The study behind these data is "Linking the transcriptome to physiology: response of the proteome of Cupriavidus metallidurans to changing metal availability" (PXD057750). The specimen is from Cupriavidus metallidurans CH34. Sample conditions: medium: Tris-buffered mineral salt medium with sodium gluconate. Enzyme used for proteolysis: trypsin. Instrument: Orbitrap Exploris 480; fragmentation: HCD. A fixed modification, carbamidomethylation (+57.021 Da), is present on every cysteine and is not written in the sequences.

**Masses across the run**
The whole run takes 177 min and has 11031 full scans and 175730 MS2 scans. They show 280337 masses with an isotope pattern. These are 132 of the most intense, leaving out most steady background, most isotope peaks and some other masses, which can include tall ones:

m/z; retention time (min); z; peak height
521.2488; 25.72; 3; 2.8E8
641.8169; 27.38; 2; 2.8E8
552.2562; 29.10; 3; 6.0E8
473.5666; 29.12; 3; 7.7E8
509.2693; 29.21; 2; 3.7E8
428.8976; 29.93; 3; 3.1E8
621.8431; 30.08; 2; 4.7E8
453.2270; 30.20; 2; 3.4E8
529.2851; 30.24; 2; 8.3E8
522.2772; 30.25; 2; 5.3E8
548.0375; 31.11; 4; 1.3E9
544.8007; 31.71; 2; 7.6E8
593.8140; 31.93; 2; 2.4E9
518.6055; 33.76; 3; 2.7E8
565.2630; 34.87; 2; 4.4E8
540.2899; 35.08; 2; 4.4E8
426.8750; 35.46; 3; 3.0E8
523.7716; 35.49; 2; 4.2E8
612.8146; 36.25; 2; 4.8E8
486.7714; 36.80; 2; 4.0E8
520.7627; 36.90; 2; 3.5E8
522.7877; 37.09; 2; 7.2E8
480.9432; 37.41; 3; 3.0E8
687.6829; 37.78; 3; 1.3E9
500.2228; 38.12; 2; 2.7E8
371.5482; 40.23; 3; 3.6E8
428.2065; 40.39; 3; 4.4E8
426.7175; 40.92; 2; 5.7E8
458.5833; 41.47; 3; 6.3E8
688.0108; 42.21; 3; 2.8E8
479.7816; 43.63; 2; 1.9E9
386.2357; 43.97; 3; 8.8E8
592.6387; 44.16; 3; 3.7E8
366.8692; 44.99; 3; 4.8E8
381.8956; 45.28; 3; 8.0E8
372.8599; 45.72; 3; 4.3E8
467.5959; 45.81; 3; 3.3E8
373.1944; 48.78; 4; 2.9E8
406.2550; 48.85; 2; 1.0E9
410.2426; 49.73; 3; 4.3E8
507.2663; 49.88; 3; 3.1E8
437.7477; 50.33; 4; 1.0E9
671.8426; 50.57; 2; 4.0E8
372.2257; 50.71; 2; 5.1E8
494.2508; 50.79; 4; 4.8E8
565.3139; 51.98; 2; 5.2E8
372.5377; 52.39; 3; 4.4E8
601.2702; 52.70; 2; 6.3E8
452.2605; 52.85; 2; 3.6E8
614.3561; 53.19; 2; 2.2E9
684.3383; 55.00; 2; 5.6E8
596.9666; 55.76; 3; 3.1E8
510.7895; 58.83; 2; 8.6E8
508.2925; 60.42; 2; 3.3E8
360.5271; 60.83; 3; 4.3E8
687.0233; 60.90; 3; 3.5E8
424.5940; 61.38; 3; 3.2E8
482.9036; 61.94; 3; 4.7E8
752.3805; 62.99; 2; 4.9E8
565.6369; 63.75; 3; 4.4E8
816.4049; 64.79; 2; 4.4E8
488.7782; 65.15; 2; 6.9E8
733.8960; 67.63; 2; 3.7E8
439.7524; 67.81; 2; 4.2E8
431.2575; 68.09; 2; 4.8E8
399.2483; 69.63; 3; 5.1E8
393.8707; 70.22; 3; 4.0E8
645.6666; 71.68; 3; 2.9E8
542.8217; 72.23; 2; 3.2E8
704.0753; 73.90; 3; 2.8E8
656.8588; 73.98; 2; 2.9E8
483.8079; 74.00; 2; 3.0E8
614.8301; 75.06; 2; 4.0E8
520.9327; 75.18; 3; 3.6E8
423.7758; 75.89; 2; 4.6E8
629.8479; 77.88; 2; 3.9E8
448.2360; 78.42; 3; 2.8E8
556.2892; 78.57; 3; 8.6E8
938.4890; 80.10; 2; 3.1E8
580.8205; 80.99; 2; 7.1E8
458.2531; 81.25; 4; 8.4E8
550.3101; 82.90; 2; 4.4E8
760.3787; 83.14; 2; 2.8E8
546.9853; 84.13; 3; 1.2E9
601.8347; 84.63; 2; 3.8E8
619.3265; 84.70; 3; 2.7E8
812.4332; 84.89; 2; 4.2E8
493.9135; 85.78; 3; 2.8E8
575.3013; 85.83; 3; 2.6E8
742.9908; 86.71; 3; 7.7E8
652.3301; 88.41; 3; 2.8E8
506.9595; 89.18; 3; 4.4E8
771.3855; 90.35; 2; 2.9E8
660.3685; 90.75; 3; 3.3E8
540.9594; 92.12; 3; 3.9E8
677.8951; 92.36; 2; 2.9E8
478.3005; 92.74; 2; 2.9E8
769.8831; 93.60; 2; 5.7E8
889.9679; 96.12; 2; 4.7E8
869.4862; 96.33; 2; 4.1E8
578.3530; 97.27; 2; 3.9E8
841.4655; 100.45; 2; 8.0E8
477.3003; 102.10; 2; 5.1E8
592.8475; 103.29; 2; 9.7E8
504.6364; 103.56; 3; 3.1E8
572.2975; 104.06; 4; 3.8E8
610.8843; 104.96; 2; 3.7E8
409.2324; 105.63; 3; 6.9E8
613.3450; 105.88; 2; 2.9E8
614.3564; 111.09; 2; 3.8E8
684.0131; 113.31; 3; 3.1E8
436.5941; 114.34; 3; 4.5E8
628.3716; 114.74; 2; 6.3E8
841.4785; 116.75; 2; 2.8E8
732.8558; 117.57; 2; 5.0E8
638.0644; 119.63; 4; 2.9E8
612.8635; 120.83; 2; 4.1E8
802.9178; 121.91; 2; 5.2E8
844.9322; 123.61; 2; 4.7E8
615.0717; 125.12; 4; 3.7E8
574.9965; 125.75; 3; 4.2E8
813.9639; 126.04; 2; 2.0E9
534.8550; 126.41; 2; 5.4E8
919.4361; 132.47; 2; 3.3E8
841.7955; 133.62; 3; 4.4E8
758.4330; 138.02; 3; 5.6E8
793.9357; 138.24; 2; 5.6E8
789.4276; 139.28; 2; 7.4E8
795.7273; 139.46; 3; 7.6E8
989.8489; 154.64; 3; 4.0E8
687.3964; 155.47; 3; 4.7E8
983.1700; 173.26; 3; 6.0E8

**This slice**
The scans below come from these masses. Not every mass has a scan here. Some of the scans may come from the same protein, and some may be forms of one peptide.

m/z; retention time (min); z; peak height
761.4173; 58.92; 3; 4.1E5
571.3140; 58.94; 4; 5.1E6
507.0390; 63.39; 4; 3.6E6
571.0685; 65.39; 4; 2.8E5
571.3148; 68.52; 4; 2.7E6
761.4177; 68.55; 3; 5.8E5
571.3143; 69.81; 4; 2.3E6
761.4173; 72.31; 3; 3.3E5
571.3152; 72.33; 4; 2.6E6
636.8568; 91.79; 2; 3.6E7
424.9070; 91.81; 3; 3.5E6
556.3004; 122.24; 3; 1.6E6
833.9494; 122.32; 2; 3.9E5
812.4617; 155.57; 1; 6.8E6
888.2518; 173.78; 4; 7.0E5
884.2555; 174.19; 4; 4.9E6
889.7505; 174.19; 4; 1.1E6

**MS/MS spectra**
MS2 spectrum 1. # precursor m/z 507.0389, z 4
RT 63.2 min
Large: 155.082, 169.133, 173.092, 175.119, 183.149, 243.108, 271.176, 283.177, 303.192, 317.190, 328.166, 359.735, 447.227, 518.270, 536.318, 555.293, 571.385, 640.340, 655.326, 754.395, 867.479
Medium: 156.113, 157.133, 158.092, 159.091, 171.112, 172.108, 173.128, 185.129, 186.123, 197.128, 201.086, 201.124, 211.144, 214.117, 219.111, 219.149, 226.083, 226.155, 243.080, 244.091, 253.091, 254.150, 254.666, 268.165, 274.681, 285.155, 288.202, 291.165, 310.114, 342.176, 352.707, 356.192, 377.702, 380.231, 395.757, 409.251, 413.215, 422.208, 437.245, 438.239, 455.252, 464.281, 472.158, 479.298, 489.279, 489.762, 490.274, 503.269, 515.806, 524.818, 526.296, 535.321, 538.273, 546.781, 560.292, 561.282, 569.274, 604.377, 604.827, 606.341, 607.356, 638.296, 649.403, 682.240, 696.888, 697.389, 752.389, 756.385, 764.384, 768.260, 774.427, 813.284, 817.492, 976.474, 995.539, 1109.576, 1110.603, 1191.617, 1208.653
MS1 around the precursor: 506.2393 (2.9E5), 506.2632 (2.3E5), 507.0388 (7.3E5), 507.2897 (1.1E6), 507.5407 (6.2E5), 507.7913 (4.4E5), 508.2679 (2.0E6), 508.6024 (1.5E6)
Plausible peptides:
1. PGKPVGPIAVNQIVHASNAR (99%)
What each peak is: 175.119 y(1), 447.227 y(4), 518.270 y(5), 655.326 y(6), 328.166 y(6)++, 219.111 y(6)+++, 754.395 y(7), 377.702 y(7)++, 867.479 y(8), 995.539 y(9), 1109.576 y(10), 555.293 y(10)++, 1208.653 y(11), 604.827 y(11)++, 640.340 y(12)++, 696.888 y(13)++, 155.082 b(2), 283.177 b(3), 380.231 b(4), 479.298 b(5), 536.318 b(6), 317.190 b(7)++, 817.492 b(9), 409.251 b(9)++, 515.806 b(11)++, 158.092 y(1)-NH3, 638.296 y(6)-NH3, 489.762 y(9)-NH3++, 546.781 y(10)-NH3++, 1191.617 y(11)-NH3, 157.133 internal IA-CO, 169.133 internal PV-CO, 171.112 internal AV, 183.149 internal PI-CO, 185.129 internal IA, 186.123 internal GK, 197.128 internal PV, 211.144 internal PI, 214.117 internal VN, 226.155 internal KP, 243.108 internal NQ, 254.150 internal PVG, 268.165 internal GPI, 285.155 internal AVN, 342.176 internal VNQ, 356.192 internal NQI, 413.215 internal AVNQ, 535.321 internal PVGPIA, 697.389 y(13)++ isotope

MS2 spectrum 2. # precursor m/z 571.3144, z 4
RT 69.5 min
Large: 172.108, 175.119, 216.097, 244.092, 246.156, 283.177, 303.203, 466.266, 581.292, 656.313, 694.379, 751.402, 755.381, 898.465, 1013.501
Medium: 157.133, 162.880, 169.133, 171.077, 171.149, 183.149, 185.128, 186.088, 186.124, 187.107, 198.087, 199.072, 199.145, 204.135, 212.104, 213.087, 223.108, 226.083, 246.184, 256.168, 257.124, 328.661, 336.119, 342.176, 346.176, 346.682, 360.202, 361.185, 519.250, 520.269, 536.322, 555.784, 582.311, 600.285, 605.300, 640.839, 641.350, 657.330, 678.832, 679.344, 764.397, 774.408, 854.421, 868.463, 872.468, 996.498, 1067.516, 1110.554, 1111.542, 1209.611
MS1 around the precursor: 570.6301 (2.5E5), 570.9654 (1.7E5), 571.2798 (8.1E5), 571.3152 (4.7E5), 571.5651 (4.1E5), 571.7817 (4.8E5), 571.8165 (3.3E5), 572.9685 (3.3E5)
Plausible peptides:
1. AANPGKPVGPIAVNQIVHASN(+0.98)AR (95%)
What each peak is: 175.119 y(1), 246.156 y(2), 361.185 y(3), 519.250 y(5), 656.313 y(6), 328.661 y(6)++, 755.381 y(7), 868.463 y(8), 1110.554 y(10), 555.784 y(10)++, 1209.611 y(11), 640.839 y(12)++, 774.408 y(15)++, 872.468 y(17)++, 257.124 b(3), 641.350 b(20)+++, 216.097 y(4)-NH3++, 283.177 internal PGK, 342.176 internal VNQ, 536.322 internal PGKPVG

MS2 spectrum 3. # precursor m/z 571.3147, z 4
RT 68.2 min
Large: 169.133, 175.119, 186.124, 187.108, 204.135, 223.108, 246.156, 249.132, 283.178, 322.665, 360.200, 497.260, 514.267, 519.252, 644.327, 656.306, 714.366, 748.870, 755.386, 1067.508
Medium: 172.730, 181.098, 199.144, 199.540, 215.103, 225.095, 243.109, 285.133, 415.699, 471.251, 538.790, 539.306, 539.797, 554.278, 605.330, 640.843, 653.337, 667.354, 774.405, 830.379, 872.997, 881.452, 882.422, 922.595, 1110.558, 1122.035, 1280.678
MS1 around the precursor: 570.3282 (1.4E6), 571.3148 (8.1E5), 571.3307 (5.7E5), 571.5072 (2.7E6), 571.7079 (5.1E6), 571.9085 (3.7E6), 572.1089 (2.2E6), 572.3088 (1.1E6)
The same precursor as scan 2. The peaks in common include that scan's y(1), y(2), y(5), y(6), y(7), y(10), y(12)++ and y(15)++.
Plausible peptides:
1. AANPGKPVGPIAVNQIVHASN(+0.98)AR (85%)
What each peak is: 175.119 y(1), 246.156 y(2), 181.098 y(3)++, 519.252 y(5), 656.306 y(6), 755.386 y(7), 1110.558 y(10), 605.330 y(11)++, 1280.678 y(12), 640.843 y(12)++, 774.405 y(15)++, 283.178 internal PGK

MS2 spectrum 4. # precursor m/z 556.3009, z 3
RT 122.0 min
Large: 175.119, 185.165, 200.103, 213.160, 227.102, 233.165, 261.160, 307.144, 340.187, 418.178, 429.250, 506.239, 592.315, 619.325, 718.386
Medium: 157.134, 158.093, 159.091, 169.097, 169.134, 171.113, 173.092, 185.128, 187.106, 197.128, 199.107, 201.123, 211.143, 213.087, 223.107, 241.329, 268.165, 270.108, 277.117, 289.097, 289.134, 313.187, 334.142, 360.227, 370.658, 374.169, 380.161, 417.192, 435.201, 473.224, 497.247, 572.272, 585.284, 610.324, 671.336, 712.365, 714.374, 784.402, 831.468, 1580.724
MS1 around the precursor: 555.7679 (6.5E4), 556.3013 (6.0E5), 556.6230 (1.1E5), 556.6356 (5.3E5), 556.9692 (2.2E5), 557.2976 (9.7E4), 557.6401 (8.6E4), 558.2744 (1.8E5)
Plausible peptides:
1. FIVSYPELVLAQCK (99%)
What each peak is: 307.144 y(2), 435.201 y(3), 506.239 y(4), 619.325 y(5), 718.386 y(6), 831.468 y(7), 261.160 b(2), 360.227 b(3), 610.324 b(5), 289.134 y(2)-H2O, 417.192 y(3)-H2O, 418.178 y(3)-NH3, 429.250 b(4)-H2O, 592.315 b(5)-H2O, 233.165 a(2), 157.134 internal LA-CO, 169.097 internal VS-H2O, 185.128 internal LA, 185.165 internal IV-CO, 187.106 internal VS, 199.107 internal PE-CO, 200.103 internal AQ, 213.160 internal IV, 227.102 internal PE, 289.097 internal QC, 313.187 internal LAQ, 340.187 internal PEL

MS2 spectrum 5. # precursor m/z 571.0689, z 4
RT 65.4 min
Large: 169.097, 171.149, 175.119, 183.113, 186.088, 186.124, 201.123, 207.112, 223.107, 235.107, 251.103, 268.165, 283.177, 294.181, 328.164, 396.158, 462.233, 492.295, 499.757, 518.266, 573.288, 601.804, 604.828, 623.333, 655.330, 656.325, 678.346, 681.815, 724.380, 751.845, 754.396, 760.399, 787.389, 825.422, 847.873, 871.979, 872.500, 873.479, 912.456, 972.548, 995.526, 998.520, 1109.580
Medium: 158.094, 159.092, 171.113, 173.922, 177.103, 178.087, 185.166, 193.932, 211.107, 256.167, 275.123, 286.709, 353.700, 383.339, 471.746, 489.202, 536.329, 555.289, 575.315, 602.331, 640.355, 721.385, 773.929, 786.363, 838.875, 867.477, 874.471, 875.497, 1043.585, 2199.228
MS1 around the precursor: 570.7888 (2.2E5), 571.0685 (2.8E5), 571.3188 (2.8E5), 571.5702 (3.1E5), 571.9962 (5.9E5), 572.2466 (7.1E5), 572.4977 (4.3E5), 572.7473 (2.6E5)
Against scan 2, the neutral mass is about 0.98 Da lighter. Recurring here: that scan's y(1). Moved by the same mass, divided by the ion's charge: scan 2's y(5) to 518.266, y(6) to 655.330, y(6)++ to 328.164, y(7) to 754.396, y(8) to 867.477.
Plausible peptides:
1. AANPGKPVGPIAVNQIVHASNAR (99%)
What each peak is: 175.119 y(1), 518.266 y(5), 655.330 y(6), 328.164 y(6)++, 754.396 y(7), 867.477 y(8), 995.526 y(9), 1109.580 y(10), 555.289 y(10)++, 604.828 y(11)++, 640.355 y(12)++, 773.929 y(15)++, 871.979 y(17)++, 158.094 y(1)-NH3, 873.479 b(18)-H2O++, 268.165 internal GPI, 283.177 internal PGK

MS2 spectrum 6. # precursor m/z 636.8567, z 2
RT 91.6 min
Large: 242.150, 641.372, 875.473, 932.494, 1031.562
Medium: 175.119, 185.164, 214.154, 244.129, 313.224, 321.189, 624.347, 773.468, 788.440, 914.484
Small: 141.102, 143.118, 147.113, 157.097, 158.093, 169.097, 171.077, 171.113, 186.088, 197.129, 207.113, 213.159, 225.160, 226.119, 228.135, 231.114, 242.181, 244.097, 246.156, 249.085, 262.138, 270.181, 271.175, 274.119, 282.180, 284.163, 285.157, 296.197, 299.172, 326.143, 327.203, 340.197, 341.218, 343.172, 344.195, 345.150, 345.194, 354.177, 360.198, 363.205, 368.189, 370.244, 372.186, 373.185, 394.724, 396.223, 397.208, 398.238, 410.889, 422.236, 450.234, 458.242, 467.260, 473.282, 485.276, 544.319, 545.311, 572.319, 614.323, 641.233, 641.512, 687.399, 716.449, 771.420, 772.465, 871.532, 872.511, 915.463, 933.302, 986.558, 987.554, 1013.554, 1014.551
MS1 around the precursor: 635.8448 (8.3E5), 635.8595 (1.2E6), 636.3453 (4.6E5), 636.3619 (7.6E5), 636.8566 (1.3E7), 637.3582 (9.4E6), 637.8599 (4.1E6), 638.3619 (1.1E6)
Plausible peptides:
1. AGIVGSFPALNAR (99%)
What each peak is: 175.119 y(1), 246.156 y(2), 360.198 y(3), 473.282 y(4), 544.319 y(5), 641.372 y(6), 321.189 y(6)++, 788.440 y(7), 394.724 y(7)++, 875.473 y(8), 932.494 y(9), 1031.562 y(10), 242.150 b(3), 341.218 b(4), 398.238 b(5), 485.276 b(6), 158.093 y(1)-NH3, 343.172 y(3)-NH3, 624.347 y(6)-NH3, 771.420 y(7)-NH3, 914.484 y(9)-H2O, 915.463 y(9)-NH3, 458.242 y(9)-NH3++, 1013.554 y(10)-H2O, 467.260 b(6)-H2O, 614.323 b(7)-H2O, 214.154 a(3), 313.224 a(4), 370.244 a(5), 141.102 internal PA-CO, 143.118 internal GI-CO, 157.097 internal VG, 169.097 internal PA, 171.113 internal GI, 185.164 internal IV-CO, 186.088 internal NA, 213.159 internal IV, 226.119 internal VGS-H2O, 228.135 internal LN, 244.129 internal VGS, 270.181 internal GIV, 282.180 internal PAL, 299.172 internal ALN, 327.203 internal GIVG, 396.223 internal PALN, 1014.551 y(10)-H2O isotope

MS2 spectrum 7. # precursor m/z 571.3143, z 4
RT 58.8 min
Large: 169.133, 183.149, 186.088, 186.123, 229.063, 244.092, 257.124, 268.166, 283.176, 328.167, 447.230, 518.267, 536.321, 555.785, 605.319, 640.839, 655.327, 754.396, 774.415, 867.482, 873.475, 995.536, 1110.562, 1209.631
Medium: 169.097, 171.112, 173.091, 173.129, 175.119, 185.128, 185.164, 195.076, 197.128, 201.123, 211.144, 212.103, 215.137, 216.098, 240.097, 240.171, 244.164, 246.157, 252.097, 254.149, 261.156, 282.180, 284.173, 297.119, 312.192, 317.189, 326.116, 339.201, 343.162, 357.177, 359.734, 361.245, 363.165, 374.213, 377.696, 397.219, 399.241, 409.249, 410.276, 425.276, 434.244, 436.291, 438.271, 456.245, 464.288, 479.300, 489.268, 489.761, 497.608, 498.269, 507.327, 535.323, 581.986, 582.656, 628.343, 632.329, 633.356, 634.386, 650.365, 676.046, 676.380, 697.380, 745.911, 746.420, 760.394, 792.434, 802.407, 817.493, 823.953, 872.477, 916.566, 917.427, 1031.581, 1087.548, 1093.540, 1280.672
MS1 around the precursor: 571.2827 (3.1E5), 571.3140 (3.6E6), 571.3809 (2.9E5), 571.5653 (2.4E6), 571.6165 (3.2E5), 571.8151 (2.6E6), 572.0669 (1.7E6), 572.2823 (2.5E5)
Same precursor as scan 2, but 11 min earlier. A modification may sit on another residue here, which would move the fragments between the two sites. Recurring here: scan 2's y(1), y(2), y(10), y(10)++, y(11), y(12)++, y(15)++ and y(17)++.
Plausible peptides:
1. AANPGKPVGPIAVN(+0.98)QIVHASNAR (99%)
What each peak is: 175.119 y(1), 246.157 y(2), 447.230 y(4), 518.267 y(5), 655.327 y(6), 328.167 y(6)++, 754.396 y(7), 377.696 y(7)++, 867.482 y(8), 434.244 y(8)++, 995.536 y(9), 498.269 y(9)++, 1110.562 y(10), 555.785 y(10)++, 1209.631 y(11), 605.319 y(11)++, 1280.672 y(12), 640.839 y(12)++, 697.380 y(13)++, 745.911 y(14)++, 497.608 y(14)+++, 774.415 y(15)++, 823.953 y(16)++, 872.477 y(17)++, 581.986 y(17)+++, 676.046 y(20)+++, 257.124 b(3), 792.434 b(9), 489.268 y(9)-H2O++, 489.761 y(9)-NH3++, 1093.540 y(10)-NH3, 632.329 y(12)-NH3++, 240.097 b(3)-NH3, 169.133 internal PV-CO, 171.112 internal AV, 183.149 internal PI-CO, 185.128 internal IA, 186.088 internal AN, 186.123 internal GK, 197.128 internal PV, 211.144 internal PI, 212.103 internal NP, 216.098 internal N(+0.98)Q-CO, 244.092 internal N(+0.98)Q, 254.149 internal PVG, 268.166 internal GPI, 282.180 internal PIA, 283.176 internal PGK, 339.201 internal GPIA, 343.162 internal VN(+0.98)Q, 357.177 internal N(+0.98)QI, 397.219 internal NPGK, 456.245 internal VN(+0.98)QI, 464.288 internal PVGPI, 479.300 internal PGKPV, 535.323 internal PVGPIA, 536.321 internal PGKPVG, 676.380 y(20)+++ isotope, 746.420 y(14)++ isotope

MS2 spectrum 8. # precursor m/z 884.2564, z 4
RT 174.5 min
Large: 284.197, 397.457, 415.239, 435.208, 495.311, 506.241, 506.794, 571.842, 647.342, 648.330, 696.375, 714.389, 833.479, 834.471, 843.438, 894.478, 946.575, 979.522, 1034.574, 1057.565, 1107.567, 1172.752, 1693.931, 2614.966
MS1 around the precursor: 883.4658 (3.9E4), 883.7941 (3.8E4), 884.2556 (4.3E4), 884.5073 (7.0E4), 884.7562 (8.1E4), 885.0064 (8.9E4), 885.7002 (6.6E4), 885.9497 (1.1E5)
Plausible peptides:
1. LIPPVLQNLALPVIASPMFIVSYPELVLAQCK (60%)
What each peak is: 435.208 y(3), 506.241 y(4), 1057.565 y(9), 1172.752 b(11), 284.197 internal VIA

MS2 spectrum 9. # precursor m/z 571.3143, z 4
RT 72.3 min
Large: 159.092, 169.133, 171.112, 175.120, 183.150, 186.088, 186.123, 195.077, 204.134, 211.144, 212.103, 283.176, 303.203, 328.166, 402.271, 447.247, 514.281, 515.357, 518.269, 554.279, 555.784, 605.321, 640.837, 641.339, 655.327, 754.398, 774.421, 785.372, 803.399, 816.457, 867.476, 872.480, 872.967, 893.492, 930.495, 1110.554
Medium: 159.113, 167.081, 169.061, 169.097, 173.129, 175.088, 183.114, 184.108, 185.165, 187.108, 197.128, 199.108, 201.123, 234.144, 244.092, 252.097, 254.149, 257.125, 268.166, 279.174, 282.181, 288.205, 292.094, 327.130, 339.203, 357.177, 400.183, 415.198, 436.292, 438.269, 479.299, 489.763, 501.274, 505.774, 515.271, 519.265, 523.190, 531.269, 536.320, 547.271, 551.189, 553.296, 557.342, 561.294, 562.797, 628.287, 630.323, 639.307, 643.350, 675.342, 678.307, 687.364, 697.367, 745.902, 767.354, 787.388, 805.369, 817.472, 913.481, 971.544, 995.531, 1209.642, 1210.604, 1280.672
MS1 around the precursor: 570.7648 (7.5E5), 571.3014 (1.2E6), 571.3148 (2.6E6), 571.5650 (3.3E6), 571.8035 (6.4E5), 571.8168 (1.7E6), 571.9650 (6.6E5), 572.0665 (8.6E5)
Same precursor as scan 7, but 13 min later. Recurring here: scan 7's y(10)++, y(11), y(11)++, y(12), y(12)++, y(14)++, y(15)++ and y(17)++.
Plausible peptides:
1. AANPGKPVGPIAVN(+0.98)QIVHASNAR (95%)
What each peak is: 175.120 y(1), 518.269 y(5), 655.327 y(6), 328.166 y(6)++, 754.398 y(7), 867.476 y(8), 995.531 y(9), 1110.554 y(10), 555.784 y(10)++, 1209.642 y(11), 605.321 y(11)++, 1280.672 y(12), 640.837 y(12)++, 745.902 y(14)++, 774.421 y(15)++, 872.480 y(17)++, 257.125 b(3), 489.763 y(9)-NH3++, 547.271 y(10)-NH3++, 254.149 internal PVG, 268.166 internal GPI, 282.181 internal PIA, 283.176 internal PGK, 339.203 internal GPIA, 357.177 internal N(+0.98)QI, 479.299 internal PGKPV, 536.320 internal PGKPVG, 641.339 y(12)++ isotope

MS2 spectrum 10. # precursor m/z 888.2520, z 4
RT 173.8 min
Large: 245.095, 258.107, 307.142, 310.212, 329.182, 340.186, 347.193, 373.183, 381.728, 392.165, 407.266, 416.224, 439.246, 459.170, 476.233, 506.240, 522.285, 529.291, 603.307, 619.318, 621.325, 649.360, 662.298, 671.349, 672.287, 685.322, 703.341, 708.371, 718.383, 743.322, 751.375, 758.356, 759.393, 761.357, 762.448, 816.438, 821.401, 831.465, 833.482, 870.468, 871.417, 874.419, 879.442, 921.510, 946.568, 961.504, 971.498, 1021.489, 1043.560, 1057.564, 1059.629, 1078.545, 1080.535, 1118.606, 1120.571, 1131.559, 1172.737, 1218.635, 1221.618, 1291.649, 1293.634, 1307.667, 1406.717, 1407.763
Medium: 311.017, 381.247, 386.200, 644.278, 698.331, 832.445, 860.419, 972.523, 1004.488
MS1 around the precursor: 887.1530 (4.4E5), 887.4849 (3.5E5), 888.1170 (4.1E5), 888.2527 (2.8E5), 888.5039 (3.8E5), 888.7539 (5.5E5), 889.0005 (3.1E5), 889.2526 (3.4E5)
Relative to scan 4, this peptide measures about 1883.10 Da heavier. Shared peaks include that scan's y(2), y(4), y(5), y(6) and y(7).
Plausible peptides:
1. LIPPVLQNLALPVIASPM(+15.99)FIVSYPELVLAQCK (90%)
What each peak is: 307.142 y(2), 506.240 y(4), 619.318 y(5), 718.383 y(6), 831.465 y(7), 1057.564 y(9), 529.291 y(9)++, 1307.667 y(11), 1406.717 y(12), 1172.737 b(11)

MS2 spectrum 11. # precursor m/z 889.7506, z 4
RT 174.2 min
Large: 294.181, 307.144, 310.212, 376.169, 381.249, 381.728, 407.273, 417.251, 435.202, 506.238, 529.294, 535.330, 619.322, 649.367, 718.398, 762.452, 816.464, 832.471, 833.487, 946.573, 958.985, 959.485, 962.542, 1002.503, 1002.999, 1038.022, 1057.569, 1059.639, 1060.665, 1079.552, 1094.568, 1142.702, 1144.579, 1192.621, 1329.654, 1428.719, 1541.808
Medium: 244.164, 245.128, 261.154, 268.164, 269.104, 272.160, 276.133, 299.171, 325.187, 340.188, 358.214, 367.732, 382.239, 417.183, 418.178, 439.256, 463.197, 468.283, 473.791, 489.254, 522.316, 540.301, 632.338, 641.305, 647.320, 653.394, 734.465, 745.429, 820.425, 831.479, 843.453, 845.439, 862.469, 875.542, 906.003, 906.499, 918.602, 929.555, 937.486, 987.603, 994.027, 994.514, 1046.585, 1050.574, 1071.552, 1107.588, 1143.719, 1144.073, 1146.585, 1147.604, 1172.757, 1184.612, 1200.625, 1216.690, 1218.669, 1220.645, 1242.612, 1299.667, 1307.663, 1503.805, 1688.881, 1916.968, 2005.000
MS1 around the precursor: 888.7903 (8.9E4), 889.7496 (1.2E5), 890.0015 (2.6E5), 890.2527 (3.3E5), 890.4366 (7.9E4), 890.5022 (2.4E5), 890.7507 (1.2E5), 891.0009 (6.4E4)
Relative to scan 10, this peptide measures about 5.99 Da heavier. Recurring here: that scan's b(11), y(2), y(4), y(5), y(6) and y(7).
Plausible peptides:
1. LIPPVLQNLALPVIASPMFIVSYPELVLAQCK with a sodium ion in place of a proton (+21.982 Da); the site is not settled (50%)
2. LIPPVLQNALLPVIASPMFIVSYPELVLAQCK + a sodium ion in place of a proton (+21.982 Da) (site open) (35%)
What each peak is under the best match: 307.144 y(2), 435.202 y(3), 506.238 y(4), 619.322 y(5), 718.398 y(6), 831.479 y(7), 1079.552 y(9), 1242.612 y(10), 1329.654 y(11), 1428.719 y(12), 1541.808 y(13), 1688.881 y(14), 1916.968 y(16), 958.985 y(16)++, 1002.503 y(17)++, 1038.022 y(18)++, 1094.568 y(19)++, 1192.621 y(21)++, 875.542 b(8), 1172.757 b(11), 418.178 y(3)-NH3, 272.160 internal IAS, 294.181 internal PPV, 299.171 internal NLA, 310.212 internal PVL, 376.169 internal PMF, 381.249 internal ALPV, 468.283 internal PVIAS, 489.254 internal PMFI, 649.367 internal PPVLQN, 959.485 y(16)++ isotope, 1002.999 y(17)++ isotope

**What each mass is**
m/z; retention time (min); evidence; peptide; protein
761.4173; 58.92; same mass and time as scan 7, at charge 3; AANPGKPVGPIAVN(+0.98)QIVHASNAR; nppD
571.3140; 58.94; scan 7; AANPGKPVGPIAVN(+0.98)QIVHASNAR; nppD
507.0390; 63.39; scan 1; PGKPVGPIAVNQIVHASNAR; nppD
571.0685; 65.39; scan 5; AANPGKPVGPIAVNQIVHASNAR; nppD
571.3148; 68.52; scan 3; AANPGKPVGPIAVNQIVHASN(+0.98)AR; nppD
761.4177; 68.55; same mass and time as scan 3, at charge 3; AANPGKPVGPIAVNQIVHASN(+0.98)AR; nppD
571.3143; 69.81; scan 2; AANPGKPVGPIAVNQIVHASN(+0.98)AR; nppD
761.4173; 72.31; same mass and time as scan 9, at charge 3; AANPGKPVGPIAVN(+0.98)QIVHASNAR; nppD
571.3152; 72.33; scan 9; AANPGKPVGPIAVN(+0.98)QIVHASNAR; nppD
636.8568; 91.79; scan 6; AGIVGSFPALNAR; nppD
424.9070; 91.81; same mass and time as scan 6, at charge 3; AGIVGSFPALNAR; nppD
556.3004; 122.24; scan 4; FIVSYPELVLAQCK; nppD
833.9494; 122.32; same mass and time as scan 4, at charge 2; FIVSYPELVLAQCK; nppD
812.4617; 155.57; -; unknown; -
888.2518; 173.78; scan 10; LIPPVLQNLALPVIASPM(+15.99)FIVSYPELVLAQCK; nppD
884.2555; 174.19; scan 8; LIPPVLQNLALPVIASPMFIVSYPELVLAQCK (uncertain); nppD, if the peptide is right
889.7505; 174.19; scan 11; LIPPVLQNLALPVIASPMFIVSYPELVLAQCK with a sodium ion in place of a proton (+21.982 Da); the site is not settled (uncertain); nppD, if the peptide is right

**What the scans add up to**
- Scans 1, 2, 3, 4, 5, 6, 7, 9 and 10: 5 peptides of 2-nitropropane dioxygenase (nppD, Q1LRW8). These scans cover residues 6-50 and 71-93 of its 325 residues. Scans 8 and 11 may belong here too.